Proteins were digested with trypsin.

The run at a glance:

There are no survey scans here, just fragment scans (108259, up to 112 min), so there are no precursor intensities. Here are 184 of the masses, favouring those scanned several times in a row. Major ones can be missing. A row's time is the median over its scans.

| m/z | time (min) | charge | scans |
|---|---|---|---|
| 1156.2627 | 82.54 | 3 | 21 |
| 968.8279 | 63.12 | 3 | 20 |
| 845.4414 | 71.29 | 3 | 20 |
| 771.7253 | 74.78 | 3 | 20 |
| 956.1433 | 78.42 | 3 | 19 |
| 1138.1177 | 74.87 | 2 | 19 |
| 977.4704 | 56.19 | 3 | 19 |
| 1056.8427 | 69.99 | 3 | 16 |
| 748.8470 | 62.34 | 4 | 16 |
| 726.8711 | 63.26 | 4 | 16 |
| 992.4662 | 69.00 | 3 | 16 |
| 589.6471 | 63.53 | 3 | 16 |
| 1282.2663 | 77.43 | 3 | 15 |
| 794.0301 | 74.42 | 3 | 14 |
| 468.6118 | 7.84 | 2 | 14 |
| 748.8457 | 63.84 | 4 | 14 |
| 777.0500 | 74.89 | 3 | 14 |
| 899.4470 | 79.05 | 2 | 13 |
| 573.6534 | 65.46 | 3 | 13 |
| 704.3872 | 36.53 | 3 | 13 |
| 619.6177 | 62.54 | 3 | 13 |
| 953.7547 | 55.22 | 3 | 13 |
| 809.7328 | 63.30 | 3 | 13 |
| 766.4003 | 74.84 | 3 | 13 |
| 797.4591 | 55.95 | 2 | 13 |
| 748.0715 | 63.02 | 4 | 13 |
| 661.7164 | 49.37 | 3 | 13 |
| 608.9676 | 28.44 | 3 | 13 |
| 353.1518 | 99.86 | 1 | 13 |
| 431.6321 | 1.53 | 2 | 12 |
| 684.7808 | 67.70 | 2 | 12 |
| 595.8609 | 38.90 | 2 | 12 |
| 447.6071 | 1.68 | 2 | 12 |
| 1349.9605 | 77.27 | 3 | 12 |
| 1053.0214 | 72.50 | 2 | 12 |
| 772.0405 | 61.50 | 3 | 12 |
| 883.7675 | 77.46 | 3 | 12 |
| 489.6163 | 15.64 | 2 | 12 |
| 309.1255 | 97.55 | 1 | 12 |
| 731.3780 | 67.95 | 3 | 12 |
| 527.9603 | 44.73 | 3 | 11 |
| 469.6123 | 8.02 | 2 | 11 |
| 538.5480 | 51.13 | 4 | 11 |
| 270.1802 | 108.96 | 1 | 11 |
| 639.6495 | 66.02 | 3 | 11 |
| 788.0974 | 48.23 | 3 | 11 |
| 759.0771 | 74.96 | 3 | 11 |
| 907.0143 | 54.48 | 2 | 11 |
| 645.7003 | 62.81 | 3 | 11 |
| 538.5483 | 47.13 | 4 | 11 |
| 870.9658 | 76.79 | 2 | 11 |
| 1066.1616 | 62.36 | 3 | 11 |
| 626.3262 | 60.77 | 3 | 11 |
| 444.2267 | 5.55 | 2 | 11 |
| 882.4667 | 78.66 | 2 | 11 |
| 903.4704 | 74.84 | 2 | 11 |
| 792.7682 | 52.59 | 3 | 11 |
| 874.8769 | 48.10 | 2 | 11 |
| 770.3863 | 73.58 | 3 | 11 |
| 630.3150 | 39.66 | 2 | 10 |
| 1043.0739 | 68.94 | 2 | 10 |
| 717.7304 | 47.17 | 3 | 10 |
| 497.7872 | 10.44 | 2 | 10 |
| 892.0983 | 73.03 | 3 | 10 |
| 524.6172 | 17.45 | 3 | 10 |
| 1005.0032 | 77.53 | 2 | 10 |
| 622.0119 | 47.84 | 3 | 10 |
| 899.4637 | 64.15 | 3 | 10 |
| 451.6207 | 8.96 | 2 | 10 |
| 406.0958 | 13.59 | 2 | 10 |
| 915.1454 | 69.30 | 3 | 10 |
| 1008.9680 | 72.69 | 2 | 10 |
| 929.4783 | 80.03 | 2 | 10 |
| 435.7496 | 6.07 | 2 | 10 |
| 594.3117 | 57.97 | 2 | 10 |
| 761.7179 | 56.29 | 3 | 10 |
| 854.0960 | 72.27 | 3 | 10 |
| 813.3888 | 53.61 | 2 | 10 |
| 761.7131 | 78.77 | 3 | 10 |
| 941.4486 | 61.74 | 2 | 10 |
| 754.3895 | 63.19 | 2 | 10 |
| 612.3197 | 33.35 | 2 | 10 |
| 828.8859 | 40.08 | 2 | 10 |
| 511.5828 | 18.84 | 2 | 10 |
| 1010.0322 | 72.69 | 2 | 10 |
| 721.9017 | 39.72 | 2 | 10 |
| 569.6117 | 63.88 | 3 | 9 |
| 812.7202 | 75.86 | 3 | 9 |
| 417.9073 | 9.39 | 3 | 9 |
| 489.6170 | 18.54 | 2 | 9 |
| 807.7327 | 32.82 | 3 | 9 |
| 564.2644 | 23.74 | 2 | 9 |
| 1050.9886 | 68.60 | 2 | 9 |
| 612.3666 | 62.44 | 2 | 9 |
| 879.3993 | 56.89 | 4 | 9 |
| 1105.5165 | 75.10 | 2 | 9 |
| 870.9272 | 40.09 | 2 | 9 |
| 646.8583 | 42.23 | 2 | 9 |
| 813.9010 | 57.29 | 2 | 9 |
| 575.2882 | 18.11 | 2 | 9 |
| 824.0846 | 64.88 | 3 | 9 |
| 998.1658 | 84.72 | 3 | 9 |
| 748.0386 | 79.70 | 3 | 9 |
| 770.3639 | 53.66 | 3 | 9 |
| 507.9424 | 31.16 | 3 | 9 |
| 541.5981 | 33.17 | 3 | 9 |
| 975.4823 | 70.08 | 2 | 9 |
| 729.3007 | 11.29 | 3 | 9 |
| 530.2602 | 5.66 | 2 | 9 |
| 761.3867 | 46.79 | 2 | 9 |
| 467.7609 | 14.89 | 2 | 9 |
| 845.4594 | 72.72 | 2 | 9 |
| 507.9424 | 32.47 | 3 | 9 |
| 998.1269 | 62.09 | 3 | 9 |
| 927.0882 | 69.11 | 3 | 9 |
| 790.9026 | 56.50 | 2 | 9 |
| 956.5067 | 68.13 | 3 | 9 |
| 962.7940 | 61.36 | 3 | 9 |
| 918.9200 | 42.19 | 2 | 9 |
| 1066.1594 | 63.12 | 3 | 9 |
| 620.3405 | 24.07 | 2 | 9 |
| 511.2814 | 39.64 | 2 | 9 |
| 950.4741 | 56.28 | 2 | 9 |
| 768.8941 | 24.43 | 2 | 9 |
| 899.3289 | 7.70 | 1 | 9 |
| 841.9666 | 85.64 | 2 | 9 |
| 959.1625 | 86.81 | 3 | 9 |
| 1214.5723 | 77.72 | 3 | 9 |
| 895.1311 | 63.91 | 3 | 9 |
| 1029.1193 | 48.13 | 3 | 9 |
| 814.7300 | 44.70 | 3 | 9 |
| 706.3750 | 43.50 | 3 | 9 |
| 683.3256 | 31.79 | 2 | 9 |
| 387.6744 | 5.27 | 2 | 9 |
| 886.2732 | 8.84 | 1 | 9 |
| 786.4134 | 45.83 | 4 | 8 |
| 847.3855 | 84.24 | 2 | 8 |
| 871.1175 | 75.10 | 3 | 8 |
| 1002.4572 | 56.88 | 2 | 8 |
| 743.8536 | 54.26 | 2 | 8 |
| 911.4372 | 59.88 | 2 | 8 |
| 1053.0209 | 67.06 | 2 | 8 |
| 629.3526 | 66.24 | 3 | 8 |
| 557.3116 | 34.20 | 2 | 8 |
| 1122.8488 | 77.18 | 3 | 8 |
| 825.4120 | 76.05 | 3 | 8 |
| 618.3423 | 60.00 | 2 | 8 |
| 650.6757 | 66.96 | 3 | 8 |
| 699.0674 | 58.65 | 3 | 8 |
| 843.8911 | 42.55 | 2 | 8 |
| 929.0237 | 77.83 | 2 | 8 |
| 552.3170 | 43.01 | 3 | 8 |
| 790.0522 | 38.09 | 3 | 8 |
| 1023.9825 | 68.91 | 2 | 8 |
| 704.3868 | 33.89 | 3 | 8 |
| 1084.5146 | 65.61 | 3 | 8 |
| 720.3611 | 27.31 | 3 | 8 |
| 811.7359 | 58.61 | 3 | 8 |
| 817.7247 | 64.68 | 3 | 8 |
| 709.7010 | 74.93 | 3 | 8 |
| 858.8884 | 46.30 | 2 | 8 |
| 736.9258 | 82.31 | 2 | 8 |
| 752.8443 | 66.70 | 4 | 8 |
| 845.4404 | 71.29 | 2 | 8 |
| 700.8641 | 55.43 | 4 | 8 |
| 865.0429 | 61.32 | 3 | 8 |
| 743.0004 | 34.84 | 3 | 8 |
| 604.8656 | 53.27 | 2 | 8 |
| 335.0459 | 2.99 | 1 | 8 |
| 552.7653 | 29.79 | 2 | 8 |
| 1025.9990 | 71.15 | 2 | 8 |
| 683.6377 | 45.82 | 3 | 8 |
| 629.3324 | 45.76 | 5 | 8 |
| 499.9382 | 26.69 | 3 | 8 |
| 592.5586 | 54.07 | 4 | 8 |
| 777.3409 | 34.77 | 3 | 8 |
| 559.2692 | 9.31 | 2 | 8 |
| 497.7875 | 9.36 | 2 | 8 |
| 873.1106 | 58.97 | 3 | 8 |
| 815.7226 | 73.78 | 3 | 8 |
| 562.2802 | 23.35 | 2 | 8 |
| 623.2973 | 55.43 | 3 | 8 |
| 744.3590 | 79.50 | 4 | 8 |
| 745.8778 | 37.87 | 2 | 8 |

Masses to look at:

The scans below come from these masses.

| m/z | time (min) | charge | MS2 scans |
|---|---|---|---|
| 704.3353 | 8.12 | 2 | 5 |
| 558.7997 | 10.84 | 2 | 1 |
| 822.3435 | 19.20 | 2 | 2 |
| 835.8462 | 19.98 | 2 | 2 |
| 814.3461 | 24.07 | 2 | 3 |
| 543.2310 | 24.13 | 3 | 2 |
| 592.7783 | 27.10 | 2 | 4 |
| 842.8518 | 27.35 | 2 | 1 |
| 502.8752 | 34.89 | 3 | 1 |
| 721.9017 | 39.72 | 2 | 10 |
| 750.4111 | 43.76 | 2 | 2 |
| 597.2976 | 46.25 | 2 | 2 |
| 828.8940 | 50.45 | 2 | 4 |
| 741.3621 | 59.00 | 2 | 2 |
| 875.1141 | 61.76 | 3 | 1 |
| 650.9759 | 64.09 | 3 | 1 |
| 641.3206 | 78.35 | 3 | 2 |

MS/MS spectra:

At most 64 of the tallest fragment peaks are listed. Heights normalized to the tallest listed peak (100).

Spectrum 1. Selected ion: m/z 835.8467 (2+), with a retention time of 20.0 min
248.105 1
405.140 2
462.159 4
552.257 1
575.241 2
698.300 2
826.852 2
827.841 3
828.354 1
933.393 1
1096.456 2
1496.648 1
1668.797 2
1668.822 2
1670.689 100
Likeliest peptide: (carb)-MTEGIYDHEEFEK 40%; alternatively none of these 60%
Peak labels:
* 1670.689 = p
* 462.159 = b_4
* 405.140 = b_3
* 575.241 = b_5
* 698.300 = y_11^2
* 826.852 = p-18^2
* 1096.456 = y_8
* 933.393 = y_7
* 1496.648 = y_12
* 552.257 = y_4
* 248.105 = a_2

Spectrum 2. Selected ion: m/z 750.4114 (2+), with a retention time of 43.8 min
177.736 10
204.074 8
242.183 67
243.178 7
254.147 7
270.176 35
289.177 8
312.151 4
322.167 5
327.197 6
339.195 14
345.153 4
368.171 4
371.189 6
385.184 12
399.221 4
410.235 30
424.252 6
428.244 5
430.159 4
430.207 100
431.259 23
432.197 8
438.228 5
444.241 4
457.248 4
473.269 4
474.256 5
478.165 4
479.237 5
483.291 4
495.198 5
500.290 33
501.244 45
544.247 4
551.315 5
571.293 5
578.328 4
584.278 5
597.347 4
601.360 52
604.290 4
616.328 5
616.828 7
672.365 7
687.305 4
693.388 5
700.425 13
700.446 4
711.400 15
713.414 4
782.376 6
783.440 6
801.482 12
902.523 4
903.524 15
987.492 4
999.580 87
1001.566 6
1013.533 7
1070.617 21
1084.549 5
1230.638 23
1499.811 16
Likeliest peptide: (cam)-VIC(cam)APTTVGIAAAAK 90%
Peak labels:
* 430.207 = b_3
* 999.580 = y_11
* 242.183 = a_2
* 601.360 = y_7
* 501.244 = b_4
* 270.176 = b_2
* 500.290 = y_11^2
* 1230.638 = y_13
* 431.259 = y_5
* 1070.617 = y_12
* 1499.811 = p
* 700.425 = y_8
* 801.482 = y_9
* 672.365 = y_14^2
* 782.376 = b_7-18
* 371.189 = internal APTT
* 327.197 = internal IAAA
* 399.221 = internal PTTV
* 902.523 = y_10
* 345.153 = internal IC(cam)A

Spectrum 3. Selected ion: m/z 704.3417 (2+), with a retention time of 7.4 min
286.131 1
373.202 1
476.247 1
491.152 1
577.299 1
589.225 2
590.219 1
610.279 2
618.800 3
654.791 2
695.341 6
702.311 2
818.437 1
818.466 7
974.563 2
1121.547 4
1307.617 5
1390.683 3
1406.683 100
Likeliest peptide: GEC(cam)SGVTLEEAKK 75%; alternatively none of these 25%
Peak labels:
* 818.466 = y_7
* 695.341 = p-18^2
* 974.563 = y_9
* 491.152 = b_5
* 590.219 = b_6

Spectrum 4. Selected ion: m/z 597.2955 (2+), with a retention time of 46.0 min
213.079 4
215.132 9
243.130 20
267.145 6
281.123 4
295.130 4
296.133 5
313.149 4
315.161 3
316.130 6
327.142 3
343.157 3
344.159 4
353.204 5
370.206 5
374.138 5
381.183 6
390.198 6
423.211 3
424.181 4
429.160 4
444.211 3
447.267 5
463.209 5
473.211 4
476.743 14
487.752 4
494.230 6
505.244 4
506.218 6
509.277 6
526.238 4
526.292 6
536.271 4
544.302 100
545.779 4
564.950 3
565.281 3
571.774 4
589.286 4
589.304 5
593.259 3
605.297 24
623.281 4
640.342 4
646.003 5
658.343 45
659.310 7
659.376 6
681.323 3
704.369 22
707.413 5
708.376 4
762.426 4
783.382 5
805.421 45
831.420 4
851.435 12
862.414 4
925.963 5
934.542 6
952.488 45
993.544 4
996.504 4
Likeliest peptide: DNLFVIAC(cam)NK 90%
Peak labels:
* 605.297 = y_5
* 704.369 = y_6
* 851.435 = y_7
* 589.286 = b_5
* 343.157 = b_3
* 315.161 = a_3

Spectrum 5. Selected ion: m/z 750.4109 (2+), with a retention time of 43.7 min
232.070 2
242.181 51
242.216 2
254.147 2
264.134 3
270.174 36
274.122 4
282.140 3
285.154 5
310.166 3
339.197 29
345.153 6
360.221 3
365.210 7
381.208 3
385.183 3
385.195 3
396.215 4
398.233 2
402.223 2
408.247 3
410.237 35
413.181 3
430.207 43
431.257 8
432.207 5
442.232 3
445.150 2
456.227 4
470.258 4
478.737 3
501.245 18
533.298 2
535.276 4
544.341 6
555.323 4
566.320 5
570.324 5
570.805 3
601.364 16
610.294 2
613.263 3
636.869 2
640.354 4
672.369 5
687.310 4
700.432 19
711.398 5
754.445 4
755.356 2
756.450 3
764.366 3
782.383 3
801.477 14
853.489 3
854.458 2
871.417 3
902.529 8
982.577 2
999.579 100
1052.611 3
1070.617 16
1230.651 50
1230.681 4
The same precursor as scan 2 and at about the same time. Recurring here: scan 2's y_7, y_8, y_9, y_10, y_11, y_12, y_13 and y_14^2.
Likeliest peptide: (cam)-VIC(cam)APTTVGIAAAAK 85%; alternatively none of these 15%
Peak labels:
* 999.579 = y_11
* 1230.651 = y_13
* 430.207 = b_3
* 700.432 = y_8
* 501.245 = b_4
* 1070.617 = y_12
* 601.364 = y_7
* 801.477 = y_9
* 431.257 = y_5
* 902.529 = y_10
* 544.341 = y_6
* 285.154 = internal AAAA
* 672.369 = y_14^2
* 274.122 = internal IC(cam)
* 360.221 = y_4
* 782.383 = b_7-18
* 1052.611 = y_12-18
* 402.223 = a_3

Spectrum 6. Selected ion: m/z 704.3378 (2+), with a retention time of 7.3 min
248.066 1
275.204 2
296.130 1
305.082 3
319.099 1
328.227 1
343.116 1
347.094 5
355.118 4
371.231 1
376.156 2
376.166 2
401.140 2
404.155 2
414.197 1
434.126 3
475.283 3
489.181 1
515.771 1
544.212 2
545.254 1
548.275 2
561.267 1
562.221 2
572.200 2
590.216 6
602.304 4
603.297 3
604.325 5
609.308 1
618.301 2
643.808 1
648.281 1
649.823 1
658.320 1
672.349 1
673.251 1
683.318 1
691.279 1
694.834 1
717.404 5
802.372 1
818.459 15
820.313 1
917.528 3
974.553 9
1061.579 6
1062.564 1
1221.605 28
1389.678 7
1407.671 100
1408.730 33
Likeliest peptide: GEC(cam)SGVTLEEAKK 99%
Peak labels:
* 1407.671 = p
* 1221.605 = y_11
* 818.459 = y_7
* 974.553 = y_9
* 1061.579 = y_10
* 590.216 = b_6
* 604.325 = y_5
* 347.094 = b_3
* 717.404 = y_6
* 602.304 = y_11-18^2
* 434.126 = b_4
* 917.528 = y_8
* 475.283 = y_4
* 275.204 = y_2
* 572.200 = b_6-18
* 562.221 = a_6
* 404.155 = internal C(cam)SGV
* 673.251 = b_7-18
* 691.279 = b_7
* 319.099 = a_3

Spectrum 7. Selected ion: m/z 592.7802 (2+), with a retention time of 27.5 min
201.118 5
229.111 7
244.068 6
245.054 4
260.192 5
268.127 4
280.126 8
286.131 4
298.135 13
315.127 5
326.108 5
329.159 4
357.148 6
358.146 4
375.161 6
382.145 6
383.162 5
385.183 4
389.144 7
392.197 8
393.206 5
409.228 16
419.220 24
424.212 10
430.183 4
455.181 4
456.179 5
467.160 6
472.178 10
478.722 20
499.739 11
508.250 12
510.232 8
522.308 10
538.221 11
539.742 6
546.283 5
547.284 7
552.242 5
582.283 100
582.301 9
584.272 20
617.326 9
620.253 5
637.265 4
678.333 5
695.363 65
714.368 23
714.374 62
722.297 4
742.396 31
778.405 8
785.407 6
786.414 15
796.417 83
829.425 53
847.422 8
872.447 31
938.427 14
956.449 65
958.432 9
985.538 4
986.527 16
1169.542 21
Likeliest peptide: DIC(cam)TIYNSAK 99%
Peak labels:
* 582.283 = y_5
* 796.417 = y_7
* 695.363 = y_6
* 956.449 = y_8
* 419.220 = y_4
* 584.272 = p-17^2
* 478.722 = y_8^2
* 938.427 = y_8-18
* 472.178 = b_4-18
* 778.405 = y_7-18
* 389.144 = b_3
* 201.118 = a_2
* 678.333 = y_6-17

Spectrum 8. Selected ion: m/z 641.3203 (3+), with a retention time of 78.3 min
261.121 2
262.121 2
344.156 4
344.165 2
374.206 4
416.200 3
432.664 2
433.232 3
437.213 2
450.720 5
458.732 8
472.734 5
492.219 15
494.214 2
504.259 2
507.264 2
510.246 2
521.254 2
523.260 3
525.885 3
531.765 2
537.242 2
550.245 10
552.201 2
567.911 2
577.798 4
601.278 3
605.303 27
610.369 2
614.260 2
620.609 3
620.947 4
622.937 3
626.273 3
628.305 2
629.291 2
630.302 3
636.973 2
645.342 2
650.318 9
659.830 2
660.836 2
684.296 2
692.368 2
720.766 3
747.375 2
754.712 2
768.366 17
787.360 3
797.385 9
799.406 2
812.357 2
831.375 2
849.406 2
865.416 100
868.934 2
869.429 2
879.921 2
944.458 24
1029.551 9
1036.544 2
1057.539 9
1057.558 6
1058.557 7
Likeliest peptide: LGENHVFFLPYLMGER 90%
Peak labels:
* 865.416 = y_7
* 605.303 = y_5
* 944.458 = b_8
* 768.366 = y_6
* 492.219 = y_4
* 1057.539 = b_9
* 797.385 = b_7
* 650.318 = b_6
* 472.734 = b_8^2
* 577.798 = b_10^2
* 374.206 = internal LPY
* 344.156 = y_3-17
* 261.121 = internal PY
* 628.305 = y_10-17^2

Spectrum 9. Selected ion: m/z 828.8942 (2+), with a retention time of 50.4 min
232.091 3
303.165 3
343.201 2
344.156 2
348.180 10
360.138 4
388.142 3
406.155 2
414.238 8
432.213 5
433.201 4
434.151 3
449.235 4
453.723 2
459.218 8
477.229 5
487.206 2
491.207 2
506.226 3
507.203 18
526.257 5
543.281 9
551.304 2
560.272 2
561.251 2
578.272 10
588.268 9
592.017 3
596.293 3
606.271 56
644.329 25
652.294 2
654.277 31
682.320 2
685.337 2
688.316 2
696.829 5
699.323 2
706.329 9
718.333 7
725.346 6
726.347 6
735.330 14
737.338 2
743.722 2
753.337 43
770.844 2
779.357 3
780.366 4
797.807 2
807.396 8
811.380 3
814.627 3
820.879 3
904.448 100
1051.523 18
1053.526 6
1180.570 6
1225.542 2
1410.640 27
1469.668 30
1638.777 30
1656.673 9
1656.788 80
Likeliest peptide: VFTEEFPYTEARPA 99%
Peak labels:
* 904.448 = y_8
* 606.271 = b_5
* 753.337 = b_6
* 1410.640 = y_12
* 644.329 = y_6
* 507.203 = internal FTEE
* 1051.523 = y_9
* 735.330 = b_6-18
* 578.272 = a_5
* 588.268 = b_5-18
* 543.281 = y_5
* 459.218 = b_4-18
* 807.396 = y_7
* 414.238 = y_4
* 1180.570 = y_10
* 725.346 = a_6
* 696.829 = y_12-18^2
* 477.229 = b_4
* 526.257 = y_9^2
* 449.235 = a_4
* 360.138 = internal TEE
* 779.357 = y_13^2
* 343.201 = y_3
* 491.207 = internal PYTE
* 1225.542 = b_10-18
* 770.844 = y_13-17^2
* 406.155 = internal EEF

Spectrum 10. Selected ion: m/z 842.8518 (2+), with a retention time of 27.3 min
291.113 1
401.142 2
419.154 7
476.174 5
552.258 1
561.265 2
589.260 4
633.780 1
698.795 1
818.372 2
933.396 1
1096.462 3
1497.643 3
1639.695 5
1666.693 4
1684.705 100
Likeliest peptide: (cam)-MTEGIYDHEEFEK 70%; alternatively none of these 30%
Peak labels:
* 1684.705 = p
* 419.154 = b_3
* 476.174 = b_4
* 589.260 = b_5
* 1096.462 = y_8
* 401.142 = b_3-18
* 818.372 = y_6
* 561.265 = a_5
* 633.780 = y_10^2
* 552.258 = y_4
* 933.396 = y_7

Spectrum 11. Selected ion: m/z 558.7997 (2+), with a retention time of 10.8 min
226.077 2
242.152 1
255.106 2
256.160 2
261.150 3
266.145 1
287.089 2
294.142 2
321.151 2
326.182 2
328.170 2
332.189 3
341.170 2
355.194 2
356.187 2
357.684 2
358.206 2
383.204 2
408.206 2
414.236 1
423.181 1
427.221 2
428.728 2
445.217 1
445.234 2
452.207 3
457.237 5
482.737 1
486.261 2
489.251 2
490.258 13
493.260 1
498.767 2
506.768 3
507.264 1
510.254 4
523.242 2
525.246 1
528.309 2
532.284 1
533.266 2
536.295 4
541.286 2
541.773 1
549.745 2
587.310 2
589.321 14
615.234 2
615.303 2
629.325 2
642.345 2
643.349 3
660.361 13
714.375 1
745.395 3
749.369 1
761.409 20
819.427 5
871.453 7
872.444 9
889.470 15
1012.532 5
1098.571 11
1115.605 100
Likeliest peptide: NLQTAVSAANK 99%
Peak labels:
* 761.409 = y_8
* 889.470 = y_9
* 589.321 = y_6
* 490.258 = y_5
* 660.361 = y_7
* 872.444 = y_9-17
* 871.453 = y_9-18
* 457.237 = b_4
* 510.254 = b_5-18
* 332.189 = y_3
* 261.150 = y_2
* 643.349 = y_7-17
* 356.187 = b_3
* 642.345 = y_7-18
* 445.234 = y_9^2
* 493.260 = y_10-17^2
* 714.375 = b_7

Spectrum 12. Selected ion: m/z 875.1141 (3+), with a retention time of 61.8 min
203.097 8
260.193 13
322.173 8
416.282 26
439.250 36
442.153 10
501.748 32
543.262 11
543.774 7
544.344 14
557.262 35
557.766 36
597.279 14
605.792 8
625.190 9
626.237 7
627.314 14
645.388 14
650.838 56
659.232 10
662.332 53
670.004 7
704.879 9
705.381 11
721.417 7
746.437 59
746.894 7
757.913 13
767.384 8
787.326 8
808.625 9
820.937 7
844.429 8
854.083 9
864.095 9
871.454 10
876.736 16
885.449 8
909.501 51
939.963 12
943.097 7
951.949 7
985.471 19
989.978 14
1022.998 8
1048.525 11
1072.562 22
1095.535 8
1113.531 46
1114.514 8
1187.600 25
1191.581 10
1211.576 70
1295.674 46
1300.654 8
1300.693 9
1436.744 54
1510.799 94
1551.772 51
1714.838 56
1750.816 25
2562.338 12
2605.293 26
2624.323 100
Likeliest peptide: LNVYHEQTQPLIDYYTTQGVLK 99%
Peak labels:
* 1510.799 = y_13
* 746.437 = y_7
* 1714.838 = b_14
* 650.838 = y_11^2
* 1436.744 = b_12
* 662.332 = b_11^2
* 1551.772 = b_13
* 909.501 = y_8
* 1113.531 = b_9
* 557.766 = b_9^2 M+1
* 439.250 = internal PLID
* 557.262 = b_9^2
* 416.282 = y_4
* 1187.600 = y_10
* 1072.562 = y_9
* 985.471 = b_8
* 544.344 = y_5
* 597.279 = b_10-17^2
* 627.314 = b_5
* 645.388 = y_6
* 989.978 = b_16^2
* 260.193 = y_2
* 1300.693 = y_11
* 605.792 = b_10^2
* 1095.535 = b_9-18
* 767.384 = b_13-18^2
* 746.894 = y_13-18^2

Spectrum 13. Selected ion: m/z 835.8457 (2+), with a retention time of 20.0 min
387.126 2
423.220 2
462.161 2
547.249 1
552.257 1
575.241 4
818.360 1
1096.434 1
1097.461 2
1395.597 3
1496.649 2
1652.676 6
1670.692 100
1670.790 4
Likeliest peptide: (carb)-MTEGIYDHEEFEK 40%; alternatively none of these 60%
Peak labels:
* 1670.692 = p
* 575.241 = b_5
* 1395.597 = y_11
* 462.161 = b_4
* 423.220 = y_3
* 387.126 = b_3-18
* 1496.649 = y_12
* 818.360 = y_6
* 552.257 = y_4
* 547.249 = a_5
* 1096.434 = y_8

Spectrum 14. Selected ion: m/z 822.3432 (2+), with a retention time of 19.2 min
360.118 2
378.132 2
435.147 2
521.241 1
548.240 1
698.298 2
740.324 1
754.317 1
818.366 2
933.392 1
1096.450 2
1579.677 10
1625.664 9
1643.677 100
Likeliest peptide: M(ox)TEGIYDHEEFEK 90%
Peak labels:
* 1643.677 = p
* 1096.450 = y_8
* 818.366 = y_6
* 378.132 = b_3
* 698.298 = y_11^2
* 360.118 = b_3-18
* 435.147 = b_4
* 548.240 = b_5
* 933.392 = y_7
* 740.324 = y_12-17^2

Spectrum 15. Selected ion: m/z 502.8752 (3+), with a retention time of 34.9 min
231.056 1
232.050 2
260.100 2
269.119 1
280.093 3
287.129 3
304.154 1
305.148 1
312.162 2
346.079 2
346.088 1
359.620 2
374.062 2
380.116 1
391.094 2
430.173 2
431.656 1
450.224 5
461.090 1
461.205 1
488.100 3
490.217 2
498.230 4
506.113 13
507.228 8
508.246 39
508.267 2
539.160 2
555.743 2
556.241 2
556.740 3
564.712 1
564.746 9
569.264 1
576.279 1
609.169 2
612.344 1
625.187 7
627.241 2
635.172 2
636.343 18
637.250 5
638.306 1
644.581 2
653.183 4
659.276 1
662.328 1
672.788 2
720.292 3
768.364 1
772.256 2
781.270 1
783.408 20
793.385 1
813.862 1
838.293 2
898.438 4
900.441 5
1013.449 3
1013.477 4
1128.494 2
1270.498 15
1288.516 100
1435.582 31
Likeliest peptide: AFC(cam)DDDFKGFER 99%
Peak labels:
* 1288.516 = y_10
* 508.246 = y_4
* 1435.582 = y_11
* 783.408 = y_6
* 636.343 = y_5
* 1270.498 = y_10-18
* 506.113 = internal C(cam)DDD
* 564.746 = y_9^2
* 507.228 = y_8^2
* 498.230 = y_8-18^2
* 898.438 = y_7
* 1013.449 = y_8
* 287.129 = y_2-17
* 1128.494 = y_9
* 430.173 = y_10^3
* 556.241 = y_9-17^2
* 555.743 = y_9-18^2
* 346.088 = internal DDD
* 304.154 = y_2

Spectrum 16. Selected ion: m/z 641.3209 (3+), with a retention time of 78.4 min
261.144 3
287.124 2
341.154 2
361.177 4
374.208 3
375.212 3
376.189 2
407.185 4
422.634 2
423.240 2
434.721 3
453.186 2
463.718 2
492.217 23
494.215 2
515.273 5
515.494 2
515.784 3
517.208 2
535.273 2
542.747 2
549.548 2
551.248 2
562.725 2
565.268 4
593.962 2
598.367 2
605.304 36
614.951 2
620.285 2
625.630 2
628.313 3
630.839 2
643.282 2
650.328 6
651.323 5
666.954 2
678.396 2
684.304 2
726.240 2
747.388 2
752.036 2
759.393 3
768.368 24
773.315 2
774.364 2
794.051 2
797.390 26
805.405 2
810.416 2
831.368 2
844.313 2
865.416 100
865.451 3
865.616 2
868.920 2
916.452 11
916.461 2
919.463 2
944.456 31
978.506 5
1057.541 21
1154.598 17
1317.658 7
Same precursor as scan 8 and at about the same time. Recurring here: scan 8's b_6, b_7, b_8, b_9, y_4, y_5, y_6 and y_7.
Likeliest peptide: LGENHVFFLPYLMGER 99%
Peak labels:
* 865.416 = y_7
* 605.304 = y_5
* 944.456 = b_8
* 797.390 = b_7
* 768.368 = y_6
* 492.217 = y_4
* 1057.541 = b_9
* 1154.598 = b_10
* 1317.658 = b_11
* 650.328 = b_6
* 978.506 = y_8
* 361.177 = y_3
* 628.313 = y_10-17^2
* 374.208 = internal LPY
* 916.461 = a_8
* 551.248 = b_5

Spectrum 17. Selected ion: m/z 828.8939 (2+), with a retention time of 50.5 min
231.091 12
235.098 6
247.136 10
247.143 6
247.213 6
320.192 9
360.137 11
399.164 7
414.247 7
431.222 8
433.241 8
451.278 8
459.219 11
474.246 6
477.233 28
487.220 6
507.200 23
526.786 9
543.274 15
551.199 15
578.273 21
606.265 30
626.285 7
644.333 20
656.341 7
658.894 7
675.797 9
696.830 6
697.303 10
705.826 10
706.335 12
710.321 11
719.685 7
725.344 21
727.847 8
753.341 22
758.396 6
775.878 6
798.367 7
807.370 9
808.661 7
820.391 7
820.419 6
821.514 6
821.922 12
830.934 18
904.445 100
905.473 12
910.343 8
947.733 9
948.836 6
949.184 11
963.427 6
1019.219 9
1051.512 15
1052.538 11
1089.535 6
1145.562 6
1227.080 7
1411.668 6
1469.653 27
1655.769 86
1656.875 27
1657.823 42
Same precursor as scan 9 and at about the same time. Recurring here: that scan's b_4, b_5, b_6, y_4, y_6, y_8 and y_9.
Likeliest peptide: VFTEEFPYTEARPA 90%
Peak labels:
* 904.445 = y_8
* 606.265 = b_5
* 477.233 = b_4
* 753.341 = b_6
* 725.344 = a_6
* 644.333 = y_6
* 1051.512 = y_9
* 459.219 = b_4-18
* 360.137 = internal TEE
* 705.826 = y_12^2
* 320.192 = a_3
* 820.391 = p-17^2
* 414.247 = y_4
* 247.143 = b_2
* 696.830 = y_12-18^2

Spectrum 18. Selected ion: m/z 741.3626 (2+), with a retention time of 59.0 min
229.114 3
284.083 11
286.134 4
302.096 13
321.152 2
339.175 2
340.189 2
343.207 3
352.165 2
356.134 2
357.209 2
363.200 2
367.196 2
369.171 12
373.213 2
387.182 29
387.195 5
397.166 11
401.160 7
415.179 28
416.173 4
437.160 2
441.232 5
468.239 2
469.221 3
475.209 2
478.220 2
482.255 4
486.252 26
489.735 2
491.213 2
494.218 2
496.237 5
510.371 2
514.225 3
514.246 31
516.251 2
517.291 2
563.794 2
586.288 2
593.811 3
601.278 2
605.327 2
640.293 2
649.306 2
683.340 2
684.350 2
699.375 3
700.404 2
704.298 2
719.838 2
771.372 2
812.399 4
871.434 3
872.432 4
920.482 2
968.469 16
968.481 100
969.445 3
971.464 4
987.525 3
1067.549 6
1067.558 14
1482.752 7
Likeliest peptide: EGDIVPGDITFYR 99%
Peak labels:
* 968.481 = y_8
* 514.246 = b_5
* 387.182 = a_4
* 415.179 = b_4
* 486.252 = a_5
* 302.096 = b_3
* 369.171 = internal VPGD
* 397.166 = b_4-18
* 284.083 = b_3-18
* 1067.549 = y_9
* 496.237 = b_5-18
* 871.434 = y_7
* 699.375 = y_5
* 321.152 = y_2-17
* 586.288 = y_4

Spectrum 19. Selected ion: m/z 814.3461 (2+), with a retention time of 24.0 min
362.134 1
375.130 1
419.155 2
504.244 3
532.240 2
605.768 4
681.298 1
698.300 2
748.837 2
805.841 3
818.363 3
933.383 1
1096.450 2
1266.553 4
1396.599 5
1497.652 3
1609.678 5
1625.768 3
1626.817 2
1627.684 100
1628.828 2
Relative to scan 14, the neutral mass is about 15.99 Da lighter. Recurring here: scan 14's y_6, y_7, y_8 and y_11^2. Moved by the same mass: that scan's b_3 to 362.134, b_4 to 419.155, b_5 to 532.240.
Likeliest peptide: MTEGIYDHEEFEK 99%
Peak labels:
* 1627.684 = p
* 1266.553 = y_10
* 504.244 = a_5
* 818.363 = y_6
* 805.841 = p-17^2
* 532.240 = b_5
* 1096.450 = y_8
* 698.300 = y_11^2
* 419.155 = b_4
* 748.837 = y_12^2
* 362.134 = b_3
* 681.298 = y_5
* 933.383 = y_7

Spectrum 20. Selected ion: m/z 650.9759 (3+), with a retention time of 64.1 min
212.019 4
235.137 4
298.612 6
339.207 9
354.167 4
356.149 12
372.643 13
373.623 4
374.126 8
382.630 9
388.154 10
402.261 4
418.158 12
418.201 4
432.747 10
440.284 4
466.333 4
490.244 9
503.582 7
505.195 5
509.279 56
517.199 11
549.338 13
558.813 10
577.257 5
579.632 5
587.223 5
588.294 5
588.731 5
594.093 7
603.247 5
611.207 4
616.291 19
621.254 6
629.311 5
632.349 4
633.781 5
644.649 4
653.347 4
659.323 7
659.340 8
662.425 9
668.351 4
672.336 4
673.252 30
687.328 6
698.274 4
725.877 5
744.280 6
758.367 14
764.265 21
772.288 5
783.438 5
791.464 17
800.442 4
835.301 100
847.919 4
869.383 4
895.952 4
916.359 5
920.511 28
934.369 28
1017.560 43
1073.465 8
Likeliest peptide: HSYESC(cam)AVPEELFAAIK 99%
Peak labels:
* 835.301 = b_7
* 509.279 = y_9^2
* 1017.560 = y_9
* 920.511 = y_8
* 934.369 = b_8
* 764.265 = b_6
* 791.464 = y_7
* 549.338 = y_5
* 418.158 = b_7^2
* 517.199 = b_4
* 558.813 = y_10^2
* 382.630 = b_6^2
* 662.425 = y_6
* 687.328 = internal PEELFA
* 916.359 = b_8-18

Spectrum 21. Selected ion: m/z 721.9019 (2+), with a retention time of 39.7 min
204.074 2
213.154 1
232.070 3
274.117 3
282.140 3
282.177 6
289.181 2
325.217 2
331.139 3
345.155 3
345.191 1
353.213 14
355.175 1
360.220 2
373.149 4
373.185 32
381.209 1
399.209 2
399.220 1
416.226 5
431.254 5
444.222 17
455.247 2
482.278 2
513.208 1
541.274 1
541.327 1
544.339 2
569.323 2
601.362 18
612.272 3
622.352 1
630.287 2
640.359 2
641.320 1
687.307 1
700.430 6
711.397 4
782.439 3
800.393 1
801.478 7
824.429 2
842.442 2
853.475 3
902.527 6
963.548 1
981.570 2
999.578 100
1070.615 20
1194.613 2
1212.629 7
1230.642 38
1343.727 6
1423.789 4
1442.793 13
Compared with scan 5, the neutral mass is about 57.02 Da lighter. The peaks in common include that scan's y_6, y_7, y_8, y_9, y_10, y_11, y_12 and y_13. Moved by the same mass: scan 5's b_3 to 373.185, b_4 to 444.222.
Likeliest peptide: VIC(cam)APTTVGIAAAAK 99%
Peak labels:
* 999.578 = y_11
* 1230.642 = y_13
* 373.185 = b_3
* 1070.615 = y_12
* 601.362 = y_7
* 444.222 = b_4
* 1442.793 = p
* 801.478 = y_9
* 1212.629 = y_13-18
* 700.430 = y_8
* 1343.727 = y_14
* 902.527 = y_10
* 431.254 = y_5
* 345.155 = internal IC(cam)A
* 274.117 = internal IC(cam)
* 544.339 = y_6
* 824.429 = b_8-18
* 981.570 = y_11-18
* 569.323 = internal PTTVGI
* 289.181 = y_3
* 842.442 = b_8
* 360.220 = y_4
* 345.191 = a_3
* 541.274 = b_5
* 399.220 = internal PTTV
* 355.175 = b_3-18

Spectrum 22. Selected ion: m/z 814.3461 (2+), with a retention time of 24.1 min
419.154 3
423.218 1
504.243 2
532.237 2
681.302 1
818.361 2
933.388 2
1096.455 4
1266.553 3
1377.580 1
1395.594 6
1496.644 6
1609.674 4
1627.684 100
Same precursor as scan 19 and at about the same time. The peaks in common include that scan's b_4, b_5, y_5, y_6, y_7, y_8 and y_10.
Likeliest peptide: MTEGIYDHEEFEK 99%
Peak labels:
* 1627.684 = p
* 1496.644 = y_12
* 1395.594 = y_11
* 1096.455 = y_8
* 419.154 = b_4
* 1266.553 = y_10
* 504.243 = a_5
* 532.237 = b_5
* 818.361 = y_6
* 933.388 = y_7
* 681.302 = y_5
* 423.218 = y_3
* 1377.580 = y_11-18

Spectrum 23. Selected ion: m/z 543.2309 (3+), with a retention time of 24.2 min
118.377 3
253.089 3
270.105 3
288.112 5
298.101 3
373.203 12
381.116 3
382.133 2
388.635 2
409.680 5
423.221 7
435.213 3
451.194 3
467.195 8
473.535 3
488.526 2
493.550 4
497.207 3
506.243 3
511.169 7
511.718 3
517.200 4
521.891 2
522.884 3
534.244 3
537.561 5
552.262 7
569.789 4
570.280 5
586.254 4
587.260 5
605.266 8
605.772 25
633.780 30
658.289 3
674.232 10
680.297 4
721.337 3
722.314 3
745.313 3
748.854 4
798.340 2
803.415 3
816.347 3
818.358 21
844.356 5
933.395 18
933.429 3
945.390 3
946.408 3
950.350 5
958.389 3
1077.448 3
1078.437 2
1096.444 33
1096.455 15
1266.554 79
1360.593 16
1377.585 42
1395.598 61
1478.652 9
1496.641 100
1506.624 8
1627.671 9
The same neutral mass as scan 19, at another charge and at about the same time. Recurring here: scan 19's y_6, y_7, y_8 and y_10.
Likeliest peptide: MTEGIYDHEEFEK 99%
Peak labels:
* 1496.641 = y_12
* 1266.554 = y_10
* 1395.598 = y_11
* 1377.585 = y_11-18
* 633.780 = y_10^2
* 818.358 = y_6
* 933.395 = y_7
* 1096.455 = y_8
* 1627.671 = p
* 1478.652 = y_12-18
* 467.195 = y_7^2
* 605.266 = y_9^2
* 552.262 = y_4
* 423.221 = y_3
* 537.561 = p-17^3
* 409.680 = y_6^2
* 253.089 = internal DH
* 534.244 = y_4-18
* 382.133 = internal DHE
* 1078.437 = y_8-18

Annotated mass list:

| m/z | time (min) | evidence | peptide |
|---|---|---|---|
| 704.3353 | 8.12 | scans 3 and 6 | GEC(cam)SGVTLEEAKK |
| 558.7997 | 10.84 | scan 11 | NLQTAVSAANK |
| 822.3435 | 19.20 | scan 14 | M(ox)TEGIYDHEEFEK |
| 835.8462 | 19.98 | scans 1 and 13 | (carb)-MTEGIYDHEEFEK (only a guess) |
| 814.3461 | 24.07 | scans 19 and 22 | MTEGIYDHEEFEK |
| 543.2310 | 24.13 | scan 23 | MTEGIYDHEEFEK |
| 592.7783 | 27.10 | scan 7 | DIC(cam)TIYNSAK |
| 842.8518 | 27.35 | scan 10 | (cam)-MTEGIYDHEEFEK (uncertain) |
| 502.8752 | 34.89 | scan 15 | AFC(cam)DDDFKGFER |
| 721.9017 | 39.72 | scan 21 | VIC(cam)APTTVGIAAAAK |
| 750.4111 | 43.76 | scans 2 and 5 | (cam)-VIC(cam)APTTVGIAAAAK |
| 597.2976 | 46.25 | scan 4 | DNLFVIAC(cam)NK |
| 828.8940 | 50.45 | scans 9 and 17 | VFTEEFPYTEARPA |
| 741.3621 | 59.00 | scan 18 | EGDIVPGDITFYR |
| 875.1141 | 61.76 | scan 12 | LNVYHEQTQPLIDYYTTQGVLK |
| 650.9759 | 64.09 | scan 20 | HSYESC(cam)AVPEELFAAIK |
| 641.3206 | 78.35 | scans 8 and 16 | LGENHVFFLPYLMGER |